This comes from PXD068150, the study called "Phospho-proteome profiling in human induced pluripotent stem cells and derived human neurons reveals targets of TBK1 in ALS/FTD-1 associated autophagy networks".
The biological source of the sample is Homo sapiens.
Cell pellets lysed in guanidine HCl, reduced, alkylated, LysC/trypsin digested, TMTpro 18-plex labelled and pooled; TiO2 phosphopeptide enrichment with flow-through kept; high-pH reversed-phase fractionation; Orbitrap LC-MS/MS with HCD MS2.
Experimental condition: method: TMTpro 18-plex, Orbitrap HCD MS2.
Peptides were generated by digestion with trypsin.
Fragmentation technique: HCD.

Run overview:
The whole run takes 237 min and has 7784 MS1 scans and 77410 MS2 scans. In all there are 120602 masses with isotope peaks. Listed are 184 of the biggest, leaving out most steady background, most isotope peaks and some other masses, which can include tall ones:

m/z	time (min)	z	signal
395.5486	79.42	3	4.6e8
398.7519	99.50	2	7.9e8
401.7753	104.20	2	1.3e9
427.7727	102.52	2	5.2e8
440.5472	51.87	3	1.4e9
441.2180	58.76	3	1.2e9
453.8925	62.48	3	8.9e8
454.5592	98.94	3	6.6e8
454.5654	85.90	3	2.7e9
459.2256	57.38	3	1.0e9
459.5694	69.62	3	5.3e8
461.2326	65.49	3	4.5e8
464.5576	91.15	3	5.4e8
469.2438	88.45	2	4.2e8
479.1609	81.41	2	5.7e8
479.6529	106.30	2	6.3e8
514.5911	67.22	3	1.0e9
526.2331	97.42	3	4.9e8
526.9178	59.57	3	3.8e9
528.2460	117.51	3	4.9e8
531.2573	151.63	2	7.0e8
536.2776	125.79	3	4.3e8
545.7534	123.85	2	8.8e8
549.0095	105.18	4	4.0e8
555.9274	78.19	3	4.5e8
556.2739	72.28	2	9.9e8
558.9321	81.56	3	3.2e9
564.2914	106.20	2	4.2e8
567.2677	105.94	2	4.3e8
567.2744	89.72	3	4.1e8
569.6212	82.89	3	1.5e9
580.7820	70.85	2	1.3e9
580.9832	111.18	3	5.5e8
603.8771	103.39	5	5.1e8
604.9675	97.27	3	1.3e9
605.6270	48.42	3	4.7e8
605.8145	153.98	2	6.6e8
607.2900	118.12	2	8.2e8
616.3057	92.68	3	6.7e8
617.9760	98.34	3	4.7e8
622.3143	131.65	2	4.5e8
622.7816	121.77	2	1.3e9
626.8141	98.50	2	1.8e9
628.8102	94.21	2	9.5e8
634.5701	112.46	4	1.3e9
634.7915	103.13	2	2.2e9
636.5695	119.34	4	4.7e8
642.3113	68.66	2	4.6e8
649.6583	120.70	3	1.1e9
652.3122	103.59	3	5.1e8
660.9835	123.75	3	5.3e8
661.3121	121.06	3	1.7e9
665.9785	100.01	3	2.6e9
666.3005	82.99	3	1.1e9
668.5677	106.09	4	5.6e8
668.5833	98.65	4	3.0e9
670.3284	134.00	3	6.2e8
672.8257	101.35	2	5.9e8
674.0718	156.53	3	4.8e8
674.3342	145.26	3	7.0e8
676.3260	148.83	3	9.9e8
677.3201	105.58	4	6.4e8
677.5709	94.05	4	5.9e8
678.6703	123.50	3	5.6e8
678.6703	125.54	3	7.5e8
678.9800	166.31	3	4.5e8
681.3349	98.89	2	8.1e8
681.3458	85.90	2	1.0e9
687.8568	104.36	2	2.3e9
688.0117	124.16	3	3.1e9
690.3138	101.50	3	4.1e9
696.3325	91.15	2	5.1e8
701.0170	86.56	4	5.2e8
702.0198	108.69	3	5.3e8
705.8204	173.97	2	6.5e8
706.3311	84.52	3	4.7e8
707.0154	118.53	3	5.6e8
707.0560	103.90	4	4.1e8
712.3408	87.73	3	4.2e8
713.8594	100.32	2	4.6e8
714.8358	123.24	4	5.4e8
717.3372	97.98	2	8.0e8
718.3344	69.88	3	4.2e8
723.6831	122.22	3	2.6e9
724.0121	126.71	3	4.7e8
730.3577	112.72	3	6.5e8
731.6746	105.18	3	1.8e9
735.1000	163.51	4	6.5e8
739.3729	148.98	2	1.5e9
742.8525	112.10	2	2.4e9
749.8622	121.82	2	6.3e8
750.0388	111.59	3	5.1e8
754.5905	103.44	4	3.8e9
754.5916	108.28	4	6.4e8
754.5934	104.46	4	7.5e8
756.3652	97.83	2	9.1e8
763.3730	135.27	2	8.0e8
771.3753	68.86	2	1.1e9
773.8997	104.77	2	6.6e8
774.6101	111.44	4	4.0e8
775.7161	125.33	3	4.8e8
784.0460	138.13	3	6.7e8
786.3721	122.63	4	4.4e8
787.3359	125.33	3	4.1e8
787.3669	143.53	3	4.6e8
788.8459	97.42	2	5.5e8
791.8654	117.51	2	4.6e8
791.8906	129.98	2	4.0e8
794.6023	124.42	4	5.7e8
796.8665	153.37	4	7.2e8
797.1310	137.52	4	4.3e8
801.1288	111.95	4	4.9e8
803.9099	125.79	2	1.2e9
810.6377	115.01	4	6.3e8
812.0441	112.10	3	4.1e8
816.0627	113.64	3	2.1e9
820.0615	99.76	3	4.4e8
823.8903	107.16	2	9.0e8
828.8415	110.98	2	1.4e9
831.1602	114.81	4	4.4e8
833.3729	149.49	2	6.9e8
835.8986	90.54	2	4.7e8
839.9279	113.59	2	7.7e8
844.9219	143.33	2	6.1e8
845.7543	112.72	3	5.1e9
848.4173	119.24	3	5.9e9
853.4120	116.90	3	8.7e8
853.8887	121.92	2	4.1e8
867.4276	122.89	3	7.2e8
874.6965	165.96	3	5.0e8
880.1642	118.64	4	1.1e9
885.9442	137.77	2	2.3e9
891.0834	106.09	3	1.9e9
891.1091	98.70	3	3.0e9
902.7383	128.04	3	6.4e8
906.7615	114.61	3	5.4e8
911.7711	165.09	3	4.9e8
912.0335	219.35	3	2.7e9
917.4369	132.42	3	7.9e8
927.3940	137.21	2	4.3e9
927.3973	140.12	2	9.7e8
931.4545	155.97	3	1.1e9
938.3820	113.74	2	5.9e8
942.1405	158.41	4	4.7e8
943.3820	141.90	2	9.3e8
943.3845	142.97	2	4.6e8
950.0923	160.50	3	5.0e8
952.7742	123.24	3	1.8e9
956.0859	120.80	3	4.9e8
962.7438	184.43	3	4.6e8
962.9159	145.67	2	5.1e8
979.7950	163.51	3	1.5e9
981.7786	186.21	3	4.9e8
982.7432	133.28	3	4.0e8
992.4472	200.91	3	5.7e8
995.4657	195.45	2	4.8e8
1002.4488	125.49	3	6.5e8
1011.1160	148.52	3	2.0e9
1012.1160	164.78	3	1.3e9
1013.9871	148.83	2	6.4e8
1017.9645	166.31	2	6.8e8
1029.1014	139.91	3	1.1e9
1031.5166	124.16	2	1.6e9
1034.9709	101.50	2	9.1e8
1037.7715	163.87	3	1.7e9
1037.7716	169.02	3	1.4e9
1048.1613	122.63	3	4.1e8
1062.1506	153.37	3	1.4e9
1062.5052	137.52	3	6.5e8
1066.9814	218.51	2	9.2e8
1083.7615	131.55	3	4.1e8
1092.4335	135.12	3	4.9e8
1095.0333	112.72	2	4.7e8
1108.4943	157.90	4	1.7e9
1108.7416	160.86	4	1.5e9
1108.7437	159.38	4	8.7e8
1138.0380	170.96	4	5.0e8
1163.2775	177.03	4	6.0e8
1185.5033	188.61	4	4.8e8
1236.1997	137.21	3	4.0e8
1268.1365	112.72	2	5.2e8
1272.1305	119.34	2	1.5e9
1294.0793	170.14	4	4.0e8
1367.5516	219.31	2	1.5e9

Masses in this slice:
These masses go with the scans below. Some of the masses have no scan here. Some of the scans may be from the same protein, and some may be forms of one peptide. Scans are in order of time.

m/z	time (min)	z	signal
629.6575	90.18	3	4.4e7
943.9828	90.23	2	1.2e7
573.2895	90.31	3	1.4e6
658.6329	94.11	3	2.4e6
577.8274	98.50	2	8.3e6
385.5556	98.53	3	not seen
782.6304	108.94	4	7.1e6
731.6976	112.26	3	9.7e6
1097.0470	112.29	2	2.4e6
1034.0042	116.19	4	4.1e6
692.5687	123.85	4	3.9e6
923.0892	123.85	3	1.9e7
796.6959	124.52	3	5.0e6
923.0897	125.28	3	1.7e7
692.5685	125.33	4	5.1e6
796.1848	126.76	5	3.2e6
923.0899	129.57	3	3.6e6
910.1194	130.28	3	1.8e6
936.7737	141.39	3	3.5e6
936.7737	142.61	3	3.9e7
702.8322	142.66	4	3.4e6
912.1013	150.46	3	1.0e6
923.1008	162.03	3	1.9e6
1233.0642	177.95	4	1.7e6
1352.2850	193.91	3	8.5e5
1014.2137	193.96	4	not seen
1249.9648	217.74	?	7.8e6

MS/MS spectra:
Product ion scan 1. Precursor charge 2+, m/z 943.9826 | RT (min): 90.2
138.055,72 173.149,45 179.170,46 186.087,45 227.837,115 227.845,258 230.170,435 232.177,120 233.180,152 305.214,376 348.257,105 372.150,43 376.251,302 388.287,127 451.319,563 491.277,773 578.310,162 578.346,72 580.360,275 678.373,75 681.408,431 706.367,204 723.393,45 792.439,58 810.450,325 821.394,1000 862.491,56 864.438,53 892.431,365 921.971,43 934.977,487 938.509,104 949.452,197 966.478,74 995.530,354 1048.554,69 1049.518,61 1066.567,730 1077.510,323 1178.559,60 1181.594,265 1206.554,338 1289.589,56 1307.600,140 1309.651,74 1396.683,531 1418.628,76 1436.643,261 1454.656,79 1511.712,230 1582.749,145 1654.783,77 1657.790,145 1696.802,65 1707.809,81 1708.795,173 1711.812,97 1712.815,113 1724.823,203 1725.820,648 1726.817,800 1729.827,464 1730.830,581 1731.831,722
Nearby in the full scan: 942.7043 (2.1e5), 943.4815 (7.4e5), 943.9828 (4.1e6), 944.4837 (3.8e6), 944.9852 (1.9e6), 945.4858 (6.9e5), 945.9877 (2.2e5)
Proposed sequence: [+304.2071]-ADSQDAGQETEK[+304.2071] (near certain, 99%)
Interpreted peaks:
821.394 → b5
491.277 → b2
1066.567 → y7
451.319 → y1
1396.683 → y10
934.977 → p-H2O(2+)
681.408 → y3
305.214 → whole tag
892.431 → b6
995.530 → y6
1206.554 → b9
810.450 → y4
1077.510 → b8
376.251 → b1
580.360 → y2
1181.594 → y8
1436.643 → b11
1511.712 → y11
706.367 → b4
949.452 → b7
578.310 → b3
1307.600 → b10
348.257 → a1
938.509 → y5
1418.628 → b11-H2O
678.373 → a4
1309.651 → y9
1048.554 → y7-H2O
1049.518 → a8
1178.559 → a9
792.439 → y4-H2O
1289.589 → b10-H2O
864.438 → a6
186.087 → int GQ
372.150 → int QDAG

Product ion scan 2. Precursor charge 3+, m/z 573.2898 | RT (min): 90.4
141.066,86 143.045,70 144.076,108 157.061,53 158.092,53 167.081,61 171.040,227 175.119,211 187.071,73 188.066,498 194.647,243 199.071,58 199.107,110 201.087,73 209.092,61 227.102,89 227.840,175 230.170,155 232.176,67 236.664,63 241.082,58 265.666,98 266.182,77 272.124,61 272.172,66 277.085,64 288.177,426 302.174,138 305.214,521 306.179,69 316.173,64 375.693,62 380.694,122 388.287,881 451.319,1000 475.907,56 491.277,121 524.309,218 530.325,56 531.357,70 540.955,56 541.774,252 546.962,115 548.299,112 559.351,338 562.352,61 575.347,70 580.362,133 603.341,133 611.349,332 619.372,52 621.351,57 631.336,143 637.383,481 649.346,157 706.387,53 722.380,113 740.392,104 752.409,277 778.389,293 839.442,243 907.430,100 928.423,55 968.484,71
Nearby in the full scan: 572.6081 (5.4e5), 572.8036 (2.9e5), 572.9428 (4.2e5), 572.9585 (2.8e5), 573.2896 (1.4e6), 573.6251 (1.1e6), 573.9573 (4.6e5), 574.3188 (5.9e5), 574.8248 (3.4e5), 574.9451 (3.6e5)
Proposed sequence: [+304.2071]-GEGTEEAEC[+57.0215]K[+304.2071] (near certain, 99%)
Interpreted peaks:
451.319 → y1
305.214 → whole tag
611.349 → y2
778.389 → b5
649.346 → b4
631.336 → b4-H2O
491.277 → b2
722.380 → y3-H2O
548.299 → b3
740.392 → y3
907.430 → b6
306.179 → y2(2+)
621.351 → a4

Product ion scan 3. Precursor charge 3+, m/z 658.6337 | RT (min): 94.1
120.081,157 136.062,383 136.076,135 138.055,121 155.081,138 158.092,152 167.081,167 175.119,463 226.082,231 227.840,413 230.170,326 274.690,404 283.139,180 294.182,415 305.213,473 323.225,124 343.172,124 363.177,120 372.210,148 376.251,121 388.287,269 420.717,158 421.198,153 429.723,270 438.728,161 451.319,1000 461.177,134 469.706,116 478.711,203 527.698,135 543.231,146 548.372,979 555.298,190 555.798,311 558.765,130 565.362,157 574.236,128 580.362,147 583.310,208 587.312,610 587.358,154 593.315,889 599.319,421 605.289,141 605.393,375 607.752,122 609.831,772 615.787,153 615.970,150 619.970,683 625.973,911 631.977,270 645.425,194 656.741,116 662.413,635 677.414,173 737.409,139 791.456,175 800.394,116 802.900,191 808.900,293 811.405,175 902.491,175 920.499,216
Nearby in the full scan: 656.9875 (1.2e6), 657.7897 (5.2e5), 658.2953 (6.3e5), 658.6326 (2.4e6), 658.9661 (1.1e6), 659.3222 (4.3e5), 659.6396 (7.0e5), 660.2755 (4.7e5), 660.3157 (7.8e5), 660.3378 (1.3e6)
Proposed sequence: [+304.2071]-RGS[+79.9663]SS[+79.9663]DEEGGPK[+304.2071] (toss-up, 60%); or [+304.2071]-RGS[+79.9663]S[+79.9663]SDEEGGPK[+304.2071] (toss-up, 40%)
These differ only in where the modification sits.
Interpreted peaks for the first candidate:
451.319 → y1
548.372 → y2
625.973 → p-H3PO4(3+)
662.413 → y4
305.213 → whole tag
294.182 → b3-H3PO4(2+)
274.690 → y2(2+)
605.393 → y3
920.499 → y6
478.711 → b6-H3PO4(2+)
902.491 → y6-H2O
791.456 → y5
587.358 → b3-H3PO4
421.198 → b5-H3PO4(2+)
543.231 → b7-H3PO4(2+)
527.698 → b6(2+)
461.177 → b5-H2O(2+)
343.172 → b3(2+)
607.752 → b8-H3PO4(2+)
656.741 → b8(2+)

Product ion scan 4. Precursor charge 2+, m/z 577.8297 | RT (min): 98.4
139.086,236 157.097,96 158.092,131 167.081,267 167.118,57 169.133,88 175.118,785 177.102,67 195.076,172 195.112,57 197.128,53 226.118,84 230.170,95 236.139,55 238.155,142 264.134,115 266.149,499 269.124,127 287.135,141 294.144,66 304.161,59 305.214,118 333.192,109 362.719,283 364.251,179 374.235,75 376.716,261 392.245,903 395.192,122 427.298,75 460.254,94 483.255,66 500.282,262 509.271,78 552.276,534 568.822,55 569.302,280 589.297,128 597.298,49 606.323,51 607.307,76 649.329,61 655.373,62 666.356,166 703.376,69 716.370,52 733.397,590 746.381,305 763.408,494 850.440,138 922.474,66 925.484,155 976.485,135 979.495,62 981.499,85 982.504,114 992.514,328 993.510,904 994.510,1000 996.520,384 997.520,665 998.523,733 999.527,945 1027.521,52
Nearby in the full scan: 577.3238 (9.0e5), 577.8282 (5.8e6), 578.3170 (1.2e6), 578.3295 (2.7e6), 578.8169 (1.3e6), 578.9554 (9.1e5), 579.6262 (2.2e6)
Proposed sequence: [+304.2071]-SPPS[-18.0106]PVER (very likely, 90%)
Interpreted peaks:
392.245 → b1
175.118 → y1
552.276 → y5-NH3
266.149 → int S[-18.0106]PV
763.408 → y7
746.381 → y7-NH3
569.302 → y5
500.282 → y4
364.251 → a1
666.356 → y6
287.135 → y2-NH3
158.092 → y1-NH3
589.297 → int PPS[-18.0106]PVE
395.192 → int S[-18.0106]PVE
305.214 → whole tag
264.134 → int PPS[-18.0106]
460.254 → int PPS[-18.0106]PV
483.255 → y4-NH3
655.373 → b4
649.329 → y6-NH3
304.161 → y2
568.822 → p-H2O(2+)

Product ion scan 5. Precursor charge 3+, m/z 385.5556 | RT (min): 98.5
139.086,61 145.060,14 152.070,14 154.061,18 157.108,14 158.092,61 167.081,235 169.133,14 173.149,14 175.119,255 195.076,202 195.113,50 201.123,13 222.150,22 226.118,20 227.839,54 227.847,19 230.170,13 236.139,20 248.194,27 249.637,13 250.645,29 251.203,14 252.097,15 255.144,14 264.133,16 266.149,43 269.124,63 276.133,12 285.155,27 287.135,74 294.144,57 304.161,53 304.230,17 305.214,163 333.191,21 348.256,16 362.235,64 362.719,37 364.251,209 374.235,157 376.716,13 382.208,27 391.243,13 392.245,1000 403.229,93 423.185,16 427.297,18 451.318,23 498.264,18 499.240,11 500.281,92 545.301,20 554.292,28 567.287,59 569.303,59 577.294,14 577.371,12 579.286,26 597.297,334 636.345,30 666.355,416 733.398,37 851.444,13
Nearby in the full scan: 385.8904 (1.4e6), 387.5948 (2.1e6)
Same neutral mass as scan 4, at another charge and at about the same time. Recurring here: scan 4's b1, y1, y2, y4, y5 and y6.
Proposed sequence: [+304.2071]-SPPS[-18.0106]PVER (very likely, 90%)
Interpreted peaks:
392.245 → b1
666.355 → y6
175.119 → y1
167.081 → int PS[-18.0106]
364.251 → a1
305.214 → whole tag
403.229 → y3
500.281 → y4
287.135 → y2-NH3
158.092 → y1-NH3
139.086 → int PS[-18.0106]-CO
569.303 → y5
304.161 → y2
195.113 → int PP
266.149 → int S[-18.0106]PV
250.645 → y4(2+)
382.208 → y7(2+)
285.155 → y5(2+)
264.133 → int PPS[-18.0106]
157.108 → y1-H2O

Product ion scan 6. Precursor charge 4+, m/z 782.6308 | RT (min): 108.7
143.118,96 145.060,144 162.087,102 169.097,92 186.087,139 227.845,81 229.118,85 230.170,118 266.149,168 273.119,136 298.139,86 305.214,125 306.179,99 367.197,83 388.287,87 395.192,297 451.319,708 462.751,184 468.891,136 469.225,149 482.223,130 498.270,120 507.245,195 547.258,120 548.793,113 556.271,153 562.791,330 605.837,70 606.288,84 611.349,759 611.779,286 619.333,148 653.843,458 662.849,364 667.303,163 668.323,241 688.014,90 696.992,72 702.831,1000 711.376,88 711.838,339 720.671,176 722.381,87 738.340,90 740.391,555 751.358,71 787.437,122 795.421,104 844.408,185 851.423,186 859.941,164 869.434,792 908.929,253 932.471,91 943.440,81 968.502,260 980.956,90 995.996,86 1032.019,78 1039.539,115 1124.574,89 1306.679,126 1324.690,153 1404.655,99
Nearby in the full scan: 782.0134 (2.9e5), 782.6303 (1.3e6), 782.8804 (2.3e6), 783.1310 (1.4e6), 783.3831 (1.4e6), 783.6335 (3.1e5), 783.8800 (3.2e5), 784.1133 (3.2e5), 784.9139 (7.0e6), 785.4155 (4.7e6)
Proposed sequence: [+304.2071]-REQS[+79.9663]HAEISPPAESGQAVEEC[+57.0215]K[+304.2071] (near certain, 99%)
Interpreted peaks:
702.831 → b9-H2O(2+)
869.434 → y4
611.349 → y2
451.319 → y1
740.391 → y3
662.849 → b9-H3PO4(2+)
711.838 → b9(2+)
562.791 → b7-H3PO4(2+)
395.192 → int PPAE
611.779 → b7(2+)
968.502 → y5
908.929 → b13(2+)
668.323 → b8(2+)
507.245 → b10(3+)
851.423 → y4-H2O
844.408 → b12(2+)
462.751 → b5-H3PO4(2+)
720.671 → b17(3+)
266.149 → int PPA
859.941 → b13-H3PO4(2+)
1324.690 → b9-H3PO4
619.333 → b8-H3PO4(2+)
145.060 → int SG
186.087 → int GQ
273.119 → int SGQ
482.223 → int PPAES
305.214 → whole tag
787.437 → b4-H3PO4
547.258 → b6(2+)
498.270 → b6-H3PO4(2+)
1039.539 → y6
795.421 → b12-H3PO4(2+)
306.179 → y2(2+)
1404.655 → b9-H2O
169.097 → int PA
980.956 → b15(2+)
1124.574 → b7-H3PO4
711.376 → b10-H3PO4(2+)
722.381 → y3-H2O
298.139 → int PAE
995.996 → b16-H3PO4(2+)
229.118 → int VE
606.288 → b13(3+)
943.440 → b14-H2O(2+)
696.992 → b16(3+)
751.358 → b10-H2O(2+)

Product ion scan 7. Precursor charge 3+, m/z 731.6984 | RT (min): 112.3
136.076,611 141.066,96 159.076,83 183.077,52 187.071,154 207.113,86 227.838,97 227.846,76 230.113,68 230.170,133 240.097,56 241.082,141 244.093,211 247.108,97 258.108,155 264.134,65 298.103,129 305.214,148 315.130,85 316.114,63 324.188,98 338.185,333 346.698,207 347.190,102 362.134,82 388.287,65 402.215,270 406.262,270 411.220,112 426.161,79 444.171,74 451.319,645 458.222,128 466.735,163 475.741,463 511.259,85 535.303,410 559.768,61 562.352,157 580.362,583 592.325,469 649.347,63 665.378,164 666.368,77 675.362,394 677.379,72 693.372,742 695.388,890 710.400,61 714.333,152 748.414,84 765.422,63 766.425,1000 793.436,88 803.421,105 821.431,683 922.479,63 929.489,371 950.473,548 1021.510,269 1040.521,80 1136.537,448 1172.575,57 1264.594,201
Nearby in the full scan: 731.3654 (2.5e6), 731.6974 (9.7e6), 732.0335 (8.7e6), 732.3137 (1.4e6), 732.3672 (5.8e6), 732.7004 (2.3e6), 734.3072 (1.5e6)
Proposed sequence: [+304.2071]-TEGTQEADQYADEK[+304.2071] (near certain, 99%)
Interpreted peaks:
766.425 → y4
695.388 → y3
693.372 → b4
821.431 → b5
451.319 → y1
136.076 → immonium Y
580.362 → y2
950.473 → b6
592.325 → b3
1136.537 → b8
535.303 → b2
675.362 → b4-H2O
929.489 → y5
406.262 → b1
1021.510 → b7
244.093 → int DQ
1264.594 → b9
665.378 → a4
562.352 → y2-H2O
258.108 → int QE
187.071 → int EG
305.214 → whole tag
298.103 → int EAD-H2O
803.421 → b5-H2O
141.066 → int GT-H2O
793.436 → a5
315.130 → int ADQ
748.414 → y4-H2O
159.076 → int GT
1040.521 → y6-NH3
444.171 → int QEAD
677.379 → y3-H2O
230.113 → int TQ
316.114 → int EAD
922.479 → a6
1172.575 → y7
240.097 → int QE-H2O

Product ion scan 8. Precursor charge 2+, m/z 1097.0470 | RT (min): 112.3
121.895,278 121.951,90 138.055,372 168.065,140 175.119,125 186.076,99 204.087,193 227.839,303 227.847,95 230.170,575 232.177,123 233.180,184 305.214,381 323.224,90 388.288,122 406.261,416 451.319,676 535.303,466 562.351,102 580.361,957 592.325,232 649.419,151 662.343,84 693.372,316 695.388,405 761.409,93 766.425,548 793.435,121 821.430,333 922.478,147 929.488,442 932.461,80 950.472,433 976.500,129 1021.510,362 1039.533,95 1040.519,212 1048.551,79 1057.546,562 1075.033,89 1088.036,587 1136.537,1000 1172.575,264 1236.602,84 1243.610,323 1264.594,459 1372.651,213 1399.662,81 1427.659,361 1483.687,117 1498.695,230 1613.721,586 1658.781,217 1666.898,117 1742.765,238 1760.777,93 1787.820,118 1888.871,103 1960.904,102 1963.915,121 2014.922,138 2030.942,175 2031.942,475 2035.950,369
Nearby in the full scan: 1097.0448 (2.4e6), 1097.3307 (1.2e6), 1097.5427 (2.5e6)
Same neutral mass as scan 7, at another charge and at about the same time. Recurring here: that scan's b8, b9, y1, y2, y3, y4, y5 and y7.
Proposed sequence: [+304.2071]-TEGTQEADQYADEK[+304.2071] (near certain, 99%)
Interpreted peaks:
1136.537 → b8
580.361 → y2
451.319 → y1
1088.036 → p-H2O(2+)
1613.721 → b12
1057.546 → y6
766.425 → y4
535.303 → b2
1264.594 → b9
929.488 → y5
950.472 → b6
406.261 → b1
695.388 → y3
305.214 → whole tag
1021.510 → b7
1427.659 → b10
821.430 → b5
1243.610 → y8
693.372 → b4
1172.575 → y7
1742.765 → b13
592.325 → b3
1498.695 → b11
1658.781 → y12
1372.651 → y9
1040.519 → y6-NH3
922.478 → a6
793.435 → a5
1787.820 → y13
1483.687 → y10-NH3
562.351 → y2-H2O
1039.533 → y6-H2O
1236.602 → a9
1399.662 → a10
932.461 → b6-H2O

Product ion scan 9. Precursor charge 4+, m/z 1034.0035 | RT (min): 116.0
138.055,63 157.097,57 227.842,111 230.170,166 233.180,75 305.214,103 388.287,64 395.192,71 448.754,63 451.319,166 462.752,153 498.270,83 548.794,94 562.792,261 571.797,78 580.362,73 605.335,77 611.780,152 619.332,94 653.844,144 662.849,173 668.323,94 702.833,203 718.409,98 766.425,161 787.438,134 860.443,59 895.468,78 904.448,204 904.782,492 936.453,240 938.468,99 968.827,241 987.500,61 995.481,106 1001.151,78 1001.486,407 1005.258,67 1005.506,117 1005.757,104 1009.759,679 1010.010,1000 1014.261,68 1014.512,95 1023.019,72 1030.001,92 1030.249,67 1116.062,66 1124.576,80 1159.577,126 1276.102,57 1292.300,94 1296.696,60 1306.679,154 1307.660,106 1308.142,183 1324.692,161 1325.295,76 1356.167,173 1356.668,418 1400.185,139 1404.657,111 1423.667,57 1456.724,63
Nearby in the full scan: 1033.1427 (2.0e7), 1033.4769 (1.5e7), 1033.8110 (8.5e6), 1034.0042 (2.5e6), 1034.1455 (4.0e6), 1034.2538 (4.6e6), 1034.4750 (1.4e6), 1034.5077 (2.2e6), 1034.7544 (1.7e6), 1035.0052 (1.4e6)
Against scan 6, this peptide measures about 1005.49 Da heavier. The peaks in common include scan 6's b7(2+), b8(2+) and y1.
Proposed sequence: [+304.2071]-REQS[+79.9663]HAEISPPAESGQAVEEC[+57.0215]K[+304.2071]EEGEEK[+304.2071] (near certain, 99%)
Interpreted peaks:
904.782 → y19(3+) isotope
1356.668 → y19(2+) isotope
562.792 → b7-H3PO4(2+)
904.448 → y19(3+)
702.833 → b9-H2O(2+)
662.849 → b9-H3PO4(2+)
1356.167 → y19(2+)
451.319 → y1
1324.692 → b9-H3PO4
766.425 → y4
462.752 → b5-H3PO4(2+)
611.780 → b7(2+)
787.438 → b4-H3PO4
1404.657 → b9-H2O
305.214 → whole tag
718.409 → b3
1014.512 → y12-NH3(2+)
668.323 → b8(2+)
619.332 → b8-H3PO4(2+)
498.270 → b6-H3PO4(2+)
1124.576 → b7-H3PO4
895.468 → y5
580.362 → y2
1023.019 → y12(2+)
395.192 → int PPAE
987.500 → y11(2+)

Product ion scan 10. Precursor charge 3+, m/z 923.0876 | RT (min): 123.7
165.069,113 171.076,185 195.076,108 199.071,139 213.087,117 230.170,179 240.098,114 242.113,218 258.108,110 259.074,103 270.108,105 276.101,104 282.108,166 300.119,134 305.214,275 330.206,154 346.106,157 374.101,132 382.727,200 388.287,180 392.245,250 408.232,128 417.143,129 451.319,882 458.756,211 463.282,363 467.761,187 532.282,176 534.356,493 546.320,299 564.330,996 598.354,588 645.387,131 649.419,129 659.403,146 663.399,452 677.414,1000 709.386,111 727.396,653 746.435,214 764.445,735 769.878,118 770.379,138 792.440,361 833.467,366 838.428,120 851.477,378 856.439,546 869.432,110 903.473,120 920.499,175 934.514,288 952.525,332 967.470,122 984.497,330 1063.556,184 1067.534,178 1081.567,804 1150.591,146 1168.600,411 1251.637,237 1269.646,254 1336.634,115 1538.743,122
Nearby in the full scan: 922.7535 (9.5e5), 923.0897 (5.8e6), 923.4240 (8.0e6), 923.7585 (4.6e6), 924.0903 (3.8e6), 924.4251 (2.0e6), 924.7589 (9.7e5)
Proposed sequence: [+304.2071]-SATLSSTESTAS[+79.9663]EM[+15.9949]QEEM[+15.9949]K[+304.2071] (near certain, 98%)
Interpreted peaks:
677.414 → b4
564.330 → b3
451.319 → y1
1081.567 → b8
764.445 → b5
727.396 → y3
598.354 → y2
856.439 → y4
534.356 → y2-CH4SO
663.399 → y3-CH4SO
1168.600 → b9
851.477 → b6
833.467 → b6-H2O
463.282 → b2
792.440 → y4-CH4SO
952.525 → b7
984.497 → y5
546.320 → b3-H2O
934.514 → b7-H2O
305.214 → whole tag
1269.646 → b10
392.245 → b1
1251.637 → b10-H2O
746.435 → b5-H2O
1063.556 → b8-H2O
1067.534 → y6-CH4SO
920.499 → y5-CH4SO
1150.591 → b9-H2O
659.403 → b4-H2O
649.419 → a4
1538.743 → b13-H3PO4
967.470 → y5-NH3
838.428 → y4-H2O
240.098 → int QE-H2O
709.386 → y3-H2O
258.108 → int QE
276.101 → int M[+15.9949]Q

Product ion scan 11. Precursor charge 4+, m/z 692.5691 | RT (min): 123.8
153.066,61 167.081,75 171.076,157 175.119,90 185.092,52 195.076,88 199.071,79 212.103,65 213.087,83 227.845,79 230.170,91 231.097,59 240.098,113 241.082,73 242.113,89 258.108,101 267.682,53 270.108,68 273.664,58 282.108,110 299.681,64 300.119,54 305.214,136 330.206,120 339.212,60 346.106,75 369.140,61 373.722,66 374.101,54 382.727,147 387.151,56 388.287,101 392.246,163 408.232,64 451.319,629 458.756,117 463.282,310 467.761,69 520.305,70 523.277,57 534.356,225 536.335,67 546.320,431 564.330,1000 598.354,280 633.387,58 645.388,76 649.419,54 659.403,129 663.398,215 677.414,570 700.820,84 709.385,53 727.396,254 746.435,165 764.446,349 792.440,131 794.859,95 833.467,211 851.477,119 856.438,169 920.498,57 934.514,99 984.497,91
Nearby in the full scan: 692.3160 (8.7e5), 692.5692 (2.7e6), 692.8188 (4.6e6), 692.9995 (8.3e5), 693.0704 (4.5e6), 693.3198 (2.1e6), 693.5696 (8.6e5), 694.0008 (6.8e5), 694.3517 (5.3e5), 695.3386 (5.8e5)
Proposed sequence: [+304.2071]-SATLSSTESTAS[+79.9663]EM[+15.9949]QEEM[+15.9949]K[+304.2071] (toss-up, 45%); or [+304.2071]-SATLSST[+79.9663]ESTASEM[+15.9949]QEEM[+15.9949]K[+304.2071] (long shot, 20%); or [+304.2071]-SATLSSTES[+79.9663]TASEM[+15.9949]QEEM[+15.9949]K[+304.2071] (long shot, 15%); or [+304.2071]-SATLSSTEST[+79.9663]ASEM[+15.9949]QEEM[+15.9949]K[+304.2071] (long shot, 15%)
These differ only in where the modification sits.
Interpreted peaks for the first candidate:
564.330 → b3
451.319 → y1
677.414 → b4
546.320 → b3-H2O
764.446 → b5
463.282 → b2
598.354 → y2
727.396 → y3
534.356 → y2-CH4SO
663.398 → y3-CH4SO
833.467 → b6-H2O
856.438 → y4
746.435 → b5-H2O
392.246 → b1
305.214 → whole tag
792.440 → y4-CH4SO
659.403 → b4-H2O
851.477 → b6
240.098 → int QE-H2O
258.108 → int QE
934.514 → b7-H2O
794.859 → y11-H3PO4(2+)
984.497 → y5
700.820 → y9-H3PO4(2+)
213.087 → int TE-H2O
536.335 → a3
299.681 → y2(2+)
369.140 → int QEE-H2O
231.097 → int TE
920.498 → y5-CH4SO
387.151 → int QEE
649.419 → a4
267.682 → y2-CH4SO(2+)
709.385 → y3-H2O

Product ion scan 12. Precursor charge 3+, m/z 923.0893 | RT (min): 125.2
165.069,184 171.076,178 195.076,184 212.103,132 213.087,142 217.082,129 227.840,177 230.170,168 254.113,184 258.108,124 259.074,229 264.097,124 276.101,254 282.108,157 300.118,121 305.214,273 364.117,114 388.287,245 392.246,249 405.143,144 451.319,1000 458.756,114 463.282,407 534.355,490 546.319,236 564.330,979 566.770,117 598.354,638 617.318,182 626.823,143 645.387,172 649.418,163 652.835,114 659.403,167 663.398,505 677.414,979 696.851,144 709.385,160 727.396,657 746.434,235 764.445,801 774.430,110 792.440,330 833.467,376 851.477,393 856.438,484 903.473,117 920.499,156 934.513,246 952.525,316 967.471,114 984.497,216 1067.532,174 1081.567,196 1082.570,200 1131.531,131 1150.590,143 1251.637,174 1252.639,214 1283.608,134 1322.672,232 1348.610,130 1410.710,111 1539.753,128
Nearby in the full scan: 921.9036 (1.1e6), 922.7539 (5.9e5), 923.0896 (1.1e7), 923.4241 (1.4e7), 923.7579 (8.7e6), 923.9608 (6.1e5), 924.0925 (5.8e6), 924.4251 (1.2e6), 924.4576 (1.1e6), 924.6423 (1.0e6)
Same precursor as scan 10, but 2 min later. A modification may sit on another residue here, which would move the fragments between the two sites. Shared peaks include that scan's b6, b7, b8, y1, y2, y3, y4 and y5.
Proposed sequence: [+304.2071]-SATLSSTES[+79.9663]TASEM[+15.9949]QEEM[+15.9949]K[+304.2071] (likely, 70%); or [+304.2071]-SATLSSTESTAS[+79.9663]EM[+15.9949]QEEM[+15.9949]K[+304.2071] (long shot, 15%); or [+304.2071]-SATLSSTEST[+79.9663]ASEM[+15.9949]QEEM[+15.9949]K[+304.2071] (long shot, 15%)
These differ only in where the modification sits.
Interpreted peaks for the first candidate:
451.319 → y1
677.414 → b4
564.330 → b3
764.445 → b5
727.396 → y3
598.354 → y2
663.398 → y3-CH4SO
534.355 → y2-CH4SO
856.438 → y4
463.282 → b2
851.477 → b6
833.467 → b6-H2O
792.440 → y4-CH4SO
952.525 → b7
305.214 → whole tag
276.101 → int M[+15.9949]Q
392.246 → b1
934.513 → b7-H2O
546.319 → b3-H2O
746.434 → b5-H2O
1322.672 → b11-H3PO4
984.497 → y5
1252.639 → b10-H3PO4 isotope
1082.570 → b8 isotope
1081.567 → b8
1251.637 → b10-H3PO4
1067.532 → y6-CH4SO
659.403 → b4-H2O
649.418 → a4
709.385 → y3-H2O
920.499 → y5-CH4SO
405.143 → int EM[+15.9949]Q
1150.590 → b9-H3PO4
1283.608 → y8-CH4SO
1131.531 → y6
217.082 → int SE
258.108 → int QE
364.117 → int SEM[+15.9949]
967.471 → y5-NH3

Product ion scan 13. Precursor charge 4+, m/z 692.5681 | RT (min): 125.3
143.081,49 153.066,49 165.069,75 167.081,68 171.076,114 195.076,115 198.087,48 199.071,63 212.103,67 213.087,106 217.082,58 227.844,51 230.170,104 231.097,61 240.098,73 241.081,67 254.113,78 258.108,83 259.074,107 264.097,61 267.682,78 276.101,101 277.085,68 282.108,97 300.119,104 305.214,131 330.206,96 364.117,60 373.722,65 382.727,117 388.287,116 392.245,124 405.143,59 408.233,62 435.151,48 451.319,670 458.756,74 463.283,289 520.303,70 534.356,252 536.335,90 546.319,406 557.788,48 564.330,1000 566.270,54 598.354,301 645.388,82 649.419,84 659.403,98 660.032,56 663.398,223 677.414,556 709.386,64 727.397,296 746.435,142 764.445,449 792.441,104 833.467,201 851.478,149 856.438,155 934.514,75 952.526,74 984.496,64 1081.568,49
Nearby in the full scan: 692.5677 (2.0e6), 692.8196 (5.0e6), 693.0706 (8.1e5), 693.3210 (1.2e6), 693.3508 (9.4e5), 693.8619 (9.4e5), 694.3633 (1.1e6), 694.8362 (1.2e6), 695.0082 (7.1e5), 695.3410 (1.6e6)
Proposed sequence: [+304.2071]-SATLSSTES[+79.9663]TASEM[+15.9949]QEEM[+15.9949]K[+304.2071] (toss-up, 40%); or [+304.2071]-SATLSSTESTAS[+79.9663]EM[+15.9949]QEEM[+15.9949]K[+304.2071] (long shot, 35%); or [+304.2071]-SATLSSTEST[+79.9663]ASEM[+15.9949]QEEM[+15.9949]K[+304.2071] (long shot, 20%)
These differ only in where the modification sits.
Interpreted peaks for the first candidate:
564.330 → b3
451.319 → y1
677.414 → b4
764.445 → b5
546.319 → b3-H2O
598.354 → y2
727.397 → y3
463.283 → b2
534.356 → y2-CH4SO
663.398 → y3-CH4SO
833.467 → b6-H2O
856.438 → y4
851.478 → b6
746.435 → b5-H2O
305.214 → whole tag
392.245 → b1
259.074 → int EM[+15.9949]-H2O
213.087 → int TE-H2O
792.441 → y4-CH4SO
276.101 → int M[+15.9949]Q
659.403 → b4-H2O
536.335 → a3
649.419 → a4
258.108 → int QE
934.514 → b7-H2O
952.526 → b7
240.098 → int QE-H2O
277.085 → int EM[+15.9949]
984.496 → y5
709.386 → y3-H2O
199.071 → int SE-H2O
231.097 → int TE
364.117 → int SEM[+15.9949]
405.143 → int EM[+15.9949]Q
217.082 → int SE
566.270 → y6(2+)
1081.568 → b8
435.151 → int ASEM[+15.9949]

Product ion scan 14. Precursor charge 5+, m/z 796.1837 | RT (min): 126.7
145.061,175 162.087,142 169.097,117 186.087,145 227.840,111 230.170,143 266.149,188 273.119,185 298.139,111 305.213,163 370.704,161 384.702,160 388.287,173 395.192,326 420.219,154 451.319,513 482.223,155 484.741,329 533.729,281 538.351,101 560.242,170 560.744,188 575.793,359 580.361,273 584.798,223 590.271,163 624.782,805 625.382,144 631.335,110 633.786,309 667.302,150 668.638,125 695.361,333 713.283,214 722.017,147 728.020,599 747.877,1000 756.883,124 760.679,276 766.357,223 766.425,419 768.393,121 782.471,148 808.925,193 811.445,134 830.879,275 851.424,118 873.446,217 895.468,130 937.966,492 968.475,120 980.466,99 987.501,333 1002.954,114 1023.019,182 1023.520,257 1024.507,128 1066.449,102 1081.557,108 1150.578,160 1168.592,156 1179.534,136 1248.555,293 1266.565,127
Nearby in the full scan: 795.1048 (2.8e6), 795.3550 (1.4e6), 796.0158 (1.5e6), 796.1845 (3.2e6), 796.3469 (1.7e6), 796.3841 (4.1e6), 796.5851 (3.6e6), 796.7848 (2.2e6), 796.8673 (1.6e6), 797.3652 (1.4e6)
Relative to scan 9, the neutral mass is about 156.10 Da lighter. The peaks in common include that scan's y1, y2, y4, y5, y11(2+) and y12(2+). Shifted by that mass, divided by the ion's charge: that scan's b7(2+) to 533.729 (b6(2+) here), b8(2+) to 590.271 (b7(2+) here).
Proposed sequence: [+304.2071]-EQS[+79.9663]HAEISPPAESGQAVEEC[+57.0215]K[+304.2071]EEGEEK[+304.2071] (near certain, 99%)
Interpreted peaks:
624.782 → b8-H2O(2+)
451.319 → y1
937.966 → y10(2+)
766.425 → y4
987.501 → y11(2+)
484.741 → b6-H3PO4(2+)
395.192 → int PPAE
633.786 → b8(2+)
1248.555 → b8-H2O
533.729 → b6(2+)
830.879 → b12(2+)
580.361 → y2
1023.520 → y12(2+) isotope
584.798 → b8-H3PO4(2+)
766.357 → b11(2+)
873.446 → y9(2+)
808.925 → y8(2+)
266.149 → int PPA
273.119 → int SGQ
1023.019 → y12(2+)
145.061 → int SG
305.213 → whole tag
590.271 → b7(2+)
384.702 → b4-H3PO4(2+)
1168.592 → b8-H3PO4
482.223 → int PPAES
420.219 → b5-H3PO4(2+)
186.087 → int GQ
1179.534 → b7
895.468 → y5
1024.507 → y6
1266.565 → b8
768.393 → b4-H3PO4
968.475 → b6-H3PO4
851.424 → int EEC[+57.0215]K[+304.2071]
169.097 → int PA
298.139 → int PAE
631.335 → b3-H3PO4
1081.557 → b7-H3PO4
1066.449 → b6

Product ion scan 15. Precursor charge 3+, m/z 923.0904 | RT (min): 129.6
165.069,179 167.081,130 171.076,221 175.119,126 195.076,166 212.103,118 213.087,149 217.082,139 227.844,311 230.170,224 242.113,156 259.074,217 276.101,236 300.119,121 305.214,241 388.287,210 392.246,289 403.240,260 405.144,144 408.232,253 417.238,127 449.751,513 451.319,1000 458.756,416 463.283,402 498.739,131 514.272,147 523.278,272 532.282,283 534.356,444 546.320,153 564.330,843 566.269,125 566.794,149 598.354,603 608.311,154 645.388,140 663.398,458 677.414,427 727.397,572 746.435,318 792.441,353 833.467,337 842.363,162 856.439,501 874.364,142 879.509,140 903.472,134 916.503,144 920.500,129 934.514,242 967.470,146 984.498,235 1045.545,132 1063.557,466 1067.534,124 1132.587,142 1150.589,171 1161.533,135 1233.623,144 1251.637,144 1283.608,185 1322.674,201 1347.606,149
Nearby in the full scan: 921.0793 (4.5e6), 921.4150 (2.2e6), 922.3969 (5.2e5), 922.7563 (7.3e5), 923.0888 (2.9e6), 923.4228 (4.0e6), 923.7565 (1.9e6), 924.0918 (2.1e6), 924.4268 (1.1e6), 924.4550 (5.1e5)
Same precursor as scan 10, but 6 min later. A modification may sit on another residue here, which would move the fragments between the two sites. The peaks in common include that scan's b2, b3, b4, y1, y2, y3, y4 and y5.
Proposed sequence: [+304.2071]-SATLS[+79.9663]STESTASEM[+15.9949]QEEM[+15.9949]K[+304.2071] (likely, 70%); or [+304.2071]-SATLSS[+79.9663]TESTASEM[+15.9949]QEEM[+15.9949]K[+304.2071] (long shot, 25%)
These differ only in where the modification sits.
Interpreted peaks for the first candidate:
451.319 → y1
564.330 → b3
598.354 → y2
727.397 → y3
856.439 → y4
1063.557 → b8-H3PO4
663.398 → y3-CH4SO
534.356 → y2-CH4SO
677.414 → b4
463.283 → b2
792.441 → y4-CH4SO
833.467 → b6-H3PO4
746.435 → b5-H3PO4
392.246 → b1
934.514 → b7-H3PO4
305.214 → whole tag
276.101 → int M[+15.9949]Q
984.498 → y5
1322.674 → b11-H3PO4
1283.608 → y8-CH4SO
1150.589 → b9-H3PO4
546.320 → b3-H2O
1347.606 → y8
967.470 → y5-NH3
405.144 → int EM[+15.9949]Q
1251.637 → b10-H3PO4
217.082 → int ES
1161.533 → b8
920.500 → y5-CH4SO
566.269 → y6(2+)
1067.534 → y6-CH4SO

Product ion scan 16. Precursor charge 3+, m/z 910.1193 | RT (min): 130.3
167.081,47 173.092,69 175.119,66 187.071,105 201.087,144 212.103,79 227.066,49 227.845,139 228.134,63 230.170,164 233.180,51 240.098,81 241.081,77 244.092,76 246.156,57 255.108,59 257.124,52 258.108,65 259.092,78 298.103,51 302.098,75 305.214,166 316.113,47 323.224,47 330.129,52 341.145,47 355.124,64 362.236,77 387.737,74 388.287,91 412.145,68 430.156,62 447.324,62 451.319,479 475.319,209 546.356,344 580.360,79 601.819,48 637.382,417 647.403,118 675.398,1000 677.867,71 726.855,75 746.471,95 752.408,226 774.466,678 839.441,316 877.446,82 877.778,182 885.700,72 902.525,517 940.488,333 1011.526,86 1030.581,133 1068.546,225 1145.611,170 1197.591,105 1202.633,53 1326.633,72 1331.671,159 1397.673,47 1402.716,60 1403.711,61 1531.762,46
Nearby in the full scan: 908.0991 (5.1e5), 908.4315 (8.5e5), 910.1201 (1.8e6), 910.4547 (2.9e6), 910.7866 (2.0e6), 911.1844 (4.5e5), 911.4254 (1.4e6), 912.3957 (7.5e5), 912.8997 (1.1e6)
Proposed sequence: [+304.2071]-GLAEVQQDGEAEEGATSDGEK[+304.2071] (near certain, 99%)
Interpreted peaks:
675.398 → b4
774.466 → b5
902.525 → b6
451.319 → y1
637.382 → y3
546.356 → b3
940.488 → y6
839.441 → y5
752.408 → y4
1068.546 → y8
475.319 → b2
1145.611 → b8
305.214 → whole tag
1331.671 → b10
201.087 → int AE
1030.581 → b7
647.403 → a4
187.071 → int GE
1197.591 → y9
746.471 → a5
1011.526 → y7
240.098 → int GEA-H2O
580.360 → y2
259.092 → int EE
241.081 → int EE-H2O
362.236 → b1
244.092 → int QD
302.098 → int DGE
1326.633 → y10
173.092 → int AT
258.108 → int GEA
228.134 → int VQ
447.324 → a2
430.156 → int QDGE
1403.711 → b11 isotope
1402.716 → b11
1202.633 → b9
257.124 → int QQ
330.129 → int EAE
298.103 → int EEG-H2O
316.113 → int EEG
1397.673 → y11
1531.762 → b12

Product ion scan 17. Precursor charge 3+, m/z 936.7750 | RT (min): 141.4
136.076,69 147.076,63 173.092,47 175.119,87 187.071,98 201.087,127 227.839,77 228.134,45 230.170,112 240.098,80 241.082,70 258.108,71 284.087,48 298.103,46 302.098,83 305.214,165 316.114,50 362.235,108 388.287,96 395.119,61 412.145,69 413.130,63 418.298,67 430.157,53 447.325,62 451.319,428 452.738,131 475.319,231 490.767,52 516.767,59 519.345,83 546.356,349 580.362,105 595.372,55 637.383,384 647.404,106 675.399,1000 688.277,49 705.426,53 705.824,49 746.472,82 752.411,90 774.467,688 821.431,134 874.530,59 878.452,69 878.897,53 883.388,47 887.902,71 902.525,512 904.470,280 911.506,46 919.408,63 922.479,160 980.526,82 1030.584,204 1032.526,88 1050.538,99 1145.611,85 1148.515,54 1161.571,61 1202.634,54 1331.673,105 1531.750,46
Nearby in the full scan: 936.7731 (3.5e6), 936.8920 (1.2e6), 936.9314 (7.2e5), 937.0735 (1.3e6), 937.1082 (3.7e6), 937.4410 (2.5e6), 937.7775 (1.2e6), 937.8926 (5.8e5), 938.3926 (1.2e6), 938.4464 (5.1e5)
Relative to scan 16, the neutral mass is about 79.97 Da heavier. The peaks in common include scan 16's b8, b9, b10, b12, y1, y2, y3 and y4. Shifted by that mass: that scan's y5 to 919.408, y8 to 1148.515.
Proposed sequence: [+304.2071]-GLAEVQQDGEAEEGATS[+79.9663]DGEK[+304.2071] (near certain, 98%)
Interpreted peaks:
675.399 → b4
774.467 → b5
902.525 → b6
451.319 → y1
637.383 → y3
546.356 → b3
475.319 → b2
1030.584 → b7
305.214 → whole tag
922.479 → y6-H3PO4
821.431 → y5-H3PO4
201.087 → int AE
362.235 → b1
647.404 → a4
580.362 → y2
1331.673 → b10
1050.538 → y8-H3PO4
187.071 → int GE
752.411 → y4
1145.611 → b8
302.098 → int DGE
746.472 → a5
240.098 → int GEA-H2O
258.108 → int GEA
919.408 → y5
447.325 → a2
874.530 → a6
1148.515 → y8
1202.634 → b9
430.157 → int QDGE
316.114 → int EEG
284.087 → int DGE-H2O
173.092 → int AT
1531.750 → b12
298.103 → int EEG-H2O
228.134 → int VQ

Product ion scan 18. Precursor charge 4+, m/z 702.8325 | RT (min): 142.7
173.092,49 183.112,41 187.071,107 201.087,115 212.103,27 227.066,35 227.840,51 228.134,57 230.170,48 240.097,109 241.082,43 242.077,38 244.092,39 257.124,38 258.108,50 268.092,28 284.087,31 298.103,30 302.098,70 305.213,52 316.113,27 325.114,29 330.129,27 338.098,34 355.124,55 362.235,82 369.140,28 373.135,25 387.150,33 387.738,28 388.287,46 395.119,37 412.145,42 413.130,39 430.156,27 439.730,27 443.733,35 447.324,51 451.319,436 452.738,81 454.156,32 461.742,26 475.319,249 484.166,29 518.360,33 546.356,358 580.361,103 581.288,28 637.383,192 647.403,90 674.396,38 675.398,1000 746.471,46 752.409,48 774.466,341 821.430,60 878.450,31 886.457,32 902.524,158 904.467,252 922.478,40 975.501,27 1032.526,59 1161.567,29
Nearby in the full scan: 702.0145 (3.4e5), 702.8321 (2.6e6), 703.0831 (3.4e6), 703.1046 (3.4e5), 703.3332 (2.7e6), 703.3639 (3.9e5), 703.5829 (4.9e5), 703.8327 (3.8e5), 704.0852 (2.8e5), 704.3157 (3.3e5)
Same neutral mass as scan 17, at another charge. Recurring here: that scan's b3, b4, b5, b6, y1, y2, y3 and y4.
Proposed sequence: [+304.2071]-GLAEVQQDGEAEEGATS[+79.9663]DGEK[+304.2071] (very likely, 90%); or [+304.2071]-GLAEVQQDGEAEEGAT[+79.9663]SDGEK[+304.2071] (long shot, 5%)
These differ only in where the modification sits.
Interpreted peaks for the first candidate:
675.398 → b4
451.319 → y1
546.356 → b3
774.466 → b5
475.319 → b2
637.383 → y3
902.524 → b6
201.087 → int AE
240.097 → int GEA-H2O
187.071 → int GE
580.361 → y2
647.403 → a4
362.235 → b1
302.098 → int DGE
821.430 → y5-H3PO4
228.134 → int VQ
305.213 → whole tag
447.324 → a2
258.108 → int GEA
173.092 → int AT
752.409 → y4
746.471 → a5
922.478 → y6-H3PO4
244.092 → int QD
257.124 → int QQ
387.150 → int GEAE
518.360 → a3
284.087 → int DGE-H2O
298.103 → int EEG-H2O
316.113 → int EEG
330.129 → int EAE
430.156 → int QDGE
461.742 → y6-H3PO4(2+)
373.135 → int DGEA

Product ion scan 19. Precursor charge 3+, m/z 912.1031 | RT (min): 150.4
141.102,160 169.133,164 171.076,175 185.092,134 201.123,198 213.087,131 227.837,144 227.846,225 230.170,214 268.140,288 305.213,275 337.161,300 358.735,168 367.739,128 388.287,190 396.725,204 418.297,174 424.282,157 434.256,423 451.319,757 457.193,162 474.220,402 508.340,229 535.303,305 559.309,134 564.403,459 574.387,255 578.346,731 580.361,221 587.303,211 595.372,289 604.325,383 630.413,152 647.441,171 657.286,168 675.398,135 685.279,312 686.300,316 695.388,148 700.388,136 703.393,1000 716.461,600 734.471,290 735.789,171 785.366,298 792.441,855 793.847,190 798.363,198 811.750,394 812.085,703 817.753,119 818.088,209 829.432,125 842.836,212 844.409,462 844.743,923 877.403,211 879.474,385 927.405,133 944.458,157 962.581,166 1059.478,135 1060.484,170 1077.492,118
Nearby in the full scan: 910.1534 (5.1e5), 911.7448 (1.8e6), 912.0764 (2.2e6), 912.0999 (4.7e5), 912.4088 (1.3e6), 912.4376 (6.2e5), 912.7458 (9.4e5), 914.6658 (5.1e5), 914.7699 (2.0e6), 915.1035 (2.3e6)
Proposed sequence: [+304.2071]-ETC[+47.9847]VSGEDPTQGADLSPDEK[+304.2071] (toss-up, 40%)
Interpreted peaks:
792.441 → y4
451.319 → y1
434.256 → b1
879.474 → y5
686.300 → b3
535.303 → b2
785.366 → b4
305.213 → whole tag
580.361 → y2
396.725 → y4(2+)
695.388 → y3

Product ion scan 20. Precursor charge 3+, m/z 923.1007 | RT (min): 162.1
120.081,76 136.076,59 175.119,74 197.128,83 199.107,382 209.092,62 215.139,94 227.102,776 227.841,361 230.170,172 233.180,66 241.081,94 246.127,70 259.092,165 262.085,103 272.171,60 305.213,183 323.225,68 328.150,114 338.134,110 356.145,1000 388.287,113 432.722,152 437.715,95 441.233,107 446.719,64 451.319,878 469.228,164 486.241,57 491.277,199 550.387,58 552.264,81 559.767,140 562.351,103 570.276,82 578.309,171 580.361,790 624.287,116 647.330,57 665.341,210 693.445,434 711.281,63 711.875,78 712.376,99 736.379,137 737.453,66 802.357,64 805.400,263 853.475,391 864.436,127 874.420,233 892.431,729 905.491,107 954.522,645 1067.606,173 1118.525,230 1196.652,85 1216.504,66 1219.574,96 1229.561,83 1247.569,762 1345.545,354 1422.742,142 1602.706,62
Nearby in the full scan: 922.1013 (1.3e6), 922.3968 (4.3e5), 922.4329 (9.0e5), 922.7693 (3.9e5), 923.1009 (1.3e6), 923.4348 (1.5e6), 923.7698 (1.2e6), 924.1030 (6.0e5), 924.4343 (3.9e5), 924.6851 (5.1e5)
Proposed sequence: [+304.2071]-GESSAS[+79.9663]SPEEPEEITC[+57.0215]LEK[+304.2071] (toss-up, 60%); or [+304.2071]-GESSASS[+79.9663]PEEPEEITC[+57.0215]LEK[+304.2071] (toss-up, 40%)
These differ only in where the modification sits.
Interpreted peaks for the first candidate:
356.145 → int PEE
451.319 → y1
580.361 → y2
227.102 → int PE
1247.569 → b10-H3PO4
892.431 → b7-H3PO4
954.522 → y5
693.445 → y3
853.475 → y4
199.107 → int PE-CO
1345.545 → b10
805.400 → b6-H3PO4
1118.525 → b9-H3PO4
665.341 → b4
491.277 → b2
305.213 → whole tag
1067.606 → y6
578.309 → b3
259.092 → int EE
469.228 → int PEEI
1422.742 → y9
736.379 → b5
338.134 → int PEE-H2O
562.351 → y2-H2O
262.085 → int TC[+57.0215]
712.376 → y9(2+) isotope
241.081 → int EE-H2O
215.139 → int IT
1196.652 → y7
197.128 → int IT-H2O
570.276 → int PEEIT
711.875 → y9(2+)
1216.504 → b9
711.281 → int PEEPEE
209.092 → int PE-H2O
1602.706 → b13-H3PO4
647.330 → b4-H2O

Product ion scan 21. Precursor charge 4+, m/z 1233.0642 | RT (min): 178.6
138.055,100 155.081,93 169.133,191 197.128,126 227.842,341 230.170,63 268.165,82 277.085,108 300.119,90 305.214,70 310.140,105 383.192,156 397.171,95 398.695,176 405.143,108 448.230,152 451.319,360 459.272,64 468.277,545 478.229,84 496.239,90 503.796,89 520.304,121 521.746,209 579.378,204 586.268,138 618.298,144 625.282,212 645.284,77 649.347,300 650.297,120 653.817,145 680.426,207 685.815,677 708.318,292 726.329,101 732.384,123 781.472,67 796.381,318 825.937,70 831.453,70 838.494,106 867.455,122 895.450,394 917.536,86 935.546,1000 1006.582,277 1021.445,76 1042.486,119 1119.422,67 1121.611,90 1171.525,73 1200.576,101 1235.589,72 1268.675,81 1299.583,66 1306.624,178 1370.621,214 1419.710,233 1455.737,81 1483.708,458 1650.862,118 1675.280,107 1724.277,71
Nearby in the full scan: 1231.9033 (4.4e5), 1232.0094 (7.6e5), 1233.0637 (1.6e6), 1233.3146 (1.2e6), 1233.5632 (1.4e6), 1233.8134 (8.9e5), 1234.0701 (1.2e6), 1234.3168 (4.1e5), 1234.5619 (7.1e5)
Proposed sequence: [+304.2071]-SQEM[+15.9949]VM[+15.9949]EQAIPPDSVETPTDSETDGST[+79.9663]PVADFDAPGTTQK[+304.2071] (toss-up, 45%); or [+304.2071]-SQEM[+15.9949]VM[+15.9949]EQAIPPDSVET[+79.9663]PTDSETDGSTPVADFDAPGTTQK[+304.2071] (long shot, 20%); or [+304.2071]-SQEM[+15.9949]VM[+15.9949]EQAIPPDS[+79.9663]VETPTDSETDGSTPVADFDAPGTTQK[+304.2071] (long shot, 10%); or [+304.2071]-SQEM[+15.9949]VM[+15.9949]EQAIPPDSVETPTDS[+79.9663]ETDGSTPVADFDAPGTTQK[+304.2071] (long shot, 10%)
These differ only in where the modification sits.
Interpreted peaks for the first candidate:
935.546 → y6
468.277 → y6(2+)
1483.708 → b10
895.450 → b5
451.319 → y1
796.381 → b4
649.347 → b3
1006.582 → y7
1419.710 → b10-CH4SO
1370.621 → b9
625.282 → int PPDSVE
680.426 → y3
579.378 → y2
169.133 → int PV-CO
1306.624 → b9-CH4SO
383.192 → int PVAD
197.128 → int PV
732.384 → b4-CH4SO
867.455 → y14-H3PO4(2+)
520.304 → b2
1042.486 → b6
1650.862 → y13
405.143 → int QEM[+15.9949]
277.085 → int EM[+15.9949]
838.494 → y5
310.140 → int PPD
397.171 → int PPDS
155.081 → int PG
300.119 → int PDS
496.239 → int PPDSV
1121.611 → y8
503.796 → y7(2+)
917.536 → y6-H2O
268.165 → int PVA
1268.675 → y9
645.284 → int PVADFD
1171.525 → b7
1235.589 → b8-CH4SO
825.937 → y13(2+)
831.453 → b5-CH4SO
305.214 → whole tag
781.472 → y4
1299.583 → b8
459.272 → y6-H2O(2+)

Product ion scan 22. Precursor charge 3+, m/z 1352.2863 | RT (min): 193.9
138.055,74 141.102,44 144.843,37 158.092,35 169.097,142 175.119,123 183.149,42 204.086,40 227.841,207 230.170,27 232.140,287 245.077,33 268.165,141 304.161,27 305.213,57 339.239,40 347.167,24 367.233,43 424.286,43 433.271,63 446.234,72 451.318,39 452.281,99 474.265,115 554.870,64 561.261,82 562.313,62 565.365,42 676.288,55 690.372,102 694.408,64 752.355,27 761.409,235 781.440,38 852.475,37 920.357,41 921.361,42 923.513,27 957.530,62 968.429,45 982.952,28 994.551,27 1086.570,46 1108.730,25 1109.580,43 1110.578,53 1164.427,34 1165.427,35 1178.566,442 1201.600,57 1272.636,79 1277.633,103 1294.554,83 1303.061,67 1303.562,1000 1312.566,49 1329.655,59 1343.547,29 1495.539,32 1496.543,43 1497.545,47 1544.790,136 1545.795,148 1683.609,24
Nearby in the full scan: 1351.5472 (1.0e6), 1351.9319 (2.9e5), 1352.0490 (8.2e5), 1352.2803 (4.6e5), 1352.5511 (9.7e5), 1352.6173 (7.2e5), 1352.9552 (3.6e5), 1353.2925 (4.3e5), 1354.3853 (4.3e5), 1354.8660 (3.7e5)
Proposed sequence: [+304.2071]-QEQAPVEDAGPTGANEDDS[+79.9663]DVPAVVPLSEYDAVER as its M+1 isotope (likely, 70%); or [+304.2071]-QEQAPVEDAGPT[+79.9663]GANEDDSDVPAVVPLSEYDAVER as its M+1 isotope (long shot, 25%)
These differ only in where the modification sits.
Interpreted peaks for the first candidate:
1178.566 → y10
761.409 → b4
1545.795 → y14 isotope
268.165 → int APV
1544.790 → y14
175.119 → y1
474.265 → y4
1277.633 → y11
690.372 → b3
1272.636 → b9
433.271 → b1
562.313 → b2
957.530 → b6
1329.655 → b10
305.213 → whole tag
1201.600 → b8
1086.570 → b7
968.429 → y8
367.233 → int VPAV
158.092 → y1-NH3
752.355 → y6
304.161 → y2

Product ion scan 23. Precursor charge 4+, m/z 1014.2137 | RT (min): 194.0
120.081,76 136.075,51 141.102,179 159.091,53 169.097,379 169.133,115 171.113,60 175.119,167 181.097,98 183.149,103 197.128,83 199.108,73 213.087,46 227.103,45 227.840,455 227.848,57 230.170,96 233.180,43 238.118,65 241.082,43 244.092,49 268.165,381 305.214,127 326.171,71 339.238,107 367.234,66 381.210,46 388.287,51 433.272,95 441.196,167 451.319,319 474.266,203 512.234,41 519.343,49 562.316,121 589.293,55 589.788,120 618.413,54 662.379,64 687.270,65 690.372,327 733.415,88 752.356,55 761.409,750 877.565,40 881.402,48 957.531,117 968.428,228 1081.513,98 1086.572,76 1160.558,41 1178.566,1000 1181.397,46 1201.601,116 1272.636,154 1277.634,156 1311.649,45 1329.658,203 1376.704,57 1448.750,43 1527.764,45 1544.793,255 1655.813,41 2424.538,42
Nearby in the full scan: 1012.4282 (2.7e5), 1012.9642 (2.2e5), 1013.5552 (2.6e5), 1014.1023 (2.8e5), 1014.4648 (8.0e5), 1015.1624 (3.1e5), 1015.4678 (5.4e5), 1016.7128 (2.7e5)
Proposed sequence: [+304.2071]-QEQAPVEDAGPTGANEDDS[+79.9663]DVPAVVPLSEYDAVER (very likely, 85%); or [+304.2071]-QEQAPVEDAGPT[+79.9663]GANEDDSDVPAVVPLSEYDAVER (long shot, 15%)
These differ only in where the modification sits.
Interpreted peaks for the first candidate:
1178.566 → y10
761.409 → b4
268.165 → int APV
169.097 → int AP
690.372 → b3
1544.793 → y14
968.428 → y8
474.266 → y4
1329.658 → b10
141.102 → int AP-CO
175.119 → y1
441.196 → int PVED
1277.634 → y11
1272.636 → b9
305.214 → whole tag
562.316 → b2
589.788 → y10(2+)
957.531 → b6
1201.601 → b8
169.133 → int PV-CO
1081.513 → y9
181.097 → int PT-H2O
433.272 → b1
733.415 → a4
197.128 → int PV
1086.572 → b7
199.108 → int PT
326.171 → int PVE
367.234 → int VPAV
662.379 → a3
171.113 → int AV
1376.704 → y12
589.293 → y5
752.356 → y6
136.075 → immonium Y
244.092 → int NE
881.402 → y7
1311.649 → b10-H2O
1527.764 → b12
1160.558 → y10-H2O
1655.813 → b14
512.234 → int PVEDA

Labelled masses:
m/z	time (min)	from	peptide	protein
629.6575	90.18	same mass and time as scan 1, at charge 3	[+304.2071]-ADSQDAGQETEK[+304.2071]	AKAP12
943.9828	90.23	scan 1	[+304.2071]-ADSQDAGQETEK[+304.2071]	AKAP12
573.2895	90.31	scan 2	[+304.2071]-GEGTEEAEC[+57.0215]K[+304.2071]	AKAP12
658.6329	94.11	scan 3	[+304.2071]-RGS[+79.9663]SS[+79.9663]DEEGGPK[+304.2071] (site uncertain)	AKAP12
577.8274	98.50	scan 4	[+304.2071]-SPPS[-18.0106]PVER	AKAP12
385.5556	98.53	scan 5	[+304.2071]-SPPS[-18.0106]PVER	AKAP12
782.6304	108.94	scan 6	[+304.2071]-REQS[+79.9663]HAEISPPAESGQAVEEC[+57.0215]K[+304.2071]	AKAP12
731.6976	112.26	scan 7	[+304.2071]-TEGTQEADQYADEK[+304.2071]	AKAP12
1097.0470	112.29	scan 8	[+304.2071]-TEGTQEADQYADEK[+304.2071]	AKAP12
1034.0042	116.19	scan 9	[+304.2071]-REQS[+79.9663]HAEISPPAESGQAVEEC[+57.0215]K[+304.2071]EEGEEK[+304.2071]	AKAP12
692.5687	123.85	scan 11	[+304.2071]-SATLSSTESTAS[+79.9663]EM[+15.9949]QEEM[+15.9949]K[+304.2071] (site uncertain)	AKAP12
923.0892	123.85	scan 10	[+304.2071]-SATLSSTESTAS[+79.9663]EM[+15.9949]QEEM[+15.9949]K[+304.2071]	AKAP12
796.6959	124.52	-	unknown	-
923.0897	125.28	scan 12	[+304.2071]-SATLSSTES[+79.9663]TASEM[+15.9949]QEEM[+15.9949]K[+304.2071] (site uncertain)	AKAP12
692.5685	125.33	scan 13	[+304.2071]-SATLSSTES[+79.9663]TASEM[+15.9949]QEEM[+15.9949]K[+304.2071] (site uncertain)	AKAP12
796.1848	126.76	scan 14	[+304.2071]-EQS[+79.9663]HAEISPPAESGQAVEEC[+57.0215]K[+304.2071]EEGEEK[+304.2071]	AKAP12
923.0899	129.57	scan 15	[+304.2071]-SATLS[+79.9663]STESTASEM[+15.9949]QEEM[+15.9949]K[+304.2071] (site uncertain)	AKAP12
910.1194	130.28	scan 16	[+304.2071]-GLAEVQQDGEAEEGATSDGEK[+304.2071]	AKAP12
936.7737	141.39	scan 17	[+304.2071]-GLAEVQQDGEAEEGATS[+79.9663]DGEK[+304.2071]	AKAP12
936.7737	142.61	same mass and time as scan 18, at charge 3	[+304.2071]-GLAEVQQDGEAEEGATS[+79.9663]DGEK[+304.2071] (site uncertain)	AKAP12
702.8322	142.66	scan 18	[+304.2071]-GLAEVQQDGEAEEGATS[+79.9663]DGEK[+304.2071] (site uncertain)	AKAP12
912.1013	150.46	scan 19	[+304.2071]-ETC[+47.9847]VSGEDPTQGADLSPDEK[+304.2071] (only a guess)	AKAP12, if the peptide is right
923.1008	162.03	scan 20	[+304.2071]-GESSAS[+79.9663]SPEEPEEITC[+57.0215]LEK[+304.2071] (site uncertain)	AKAP12
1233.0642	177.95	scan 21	[+304.2071]-SQEM[+15.9949]VM[+15.9949]EQAIPPDSVETPTDSETDGST[+79.9663]PVADFDAPGTTQK[+304.2071] (site uncertain)	AKAP12
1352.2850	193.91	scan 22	[+304.2071]-QEQAPVEDAGPTGANEDDS[+79.9663]DVPAVVPLSEYDAVER as its M+1 isotope (site uncertain)	AKAP12
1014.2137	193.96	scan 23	[+304.2071]-QEQAPVEDAGPTGANEDDS[+79.9663]DVPAVVPLSEYDAVER (site uncertain)	AKAP12
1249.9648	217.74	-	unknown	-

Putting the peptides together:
- Scans 1, 2, 3, 4, 5, 6, 7, 8, 9, 10, 11, 12, 13, 14, 15, 16, 17, 18, 20, 21, 22 and 23: 13 peptides of A-kinase anchor protein 12 (AKAP12, Q02952). These scans cover residues 245-272, 563-602, 640-658, 694-705, 823-857, 1149-1188, 1261-1274, 1306-1315, 1328-1335 and 1585-1596 of its 1782 residues. Scan 19 may belong here too.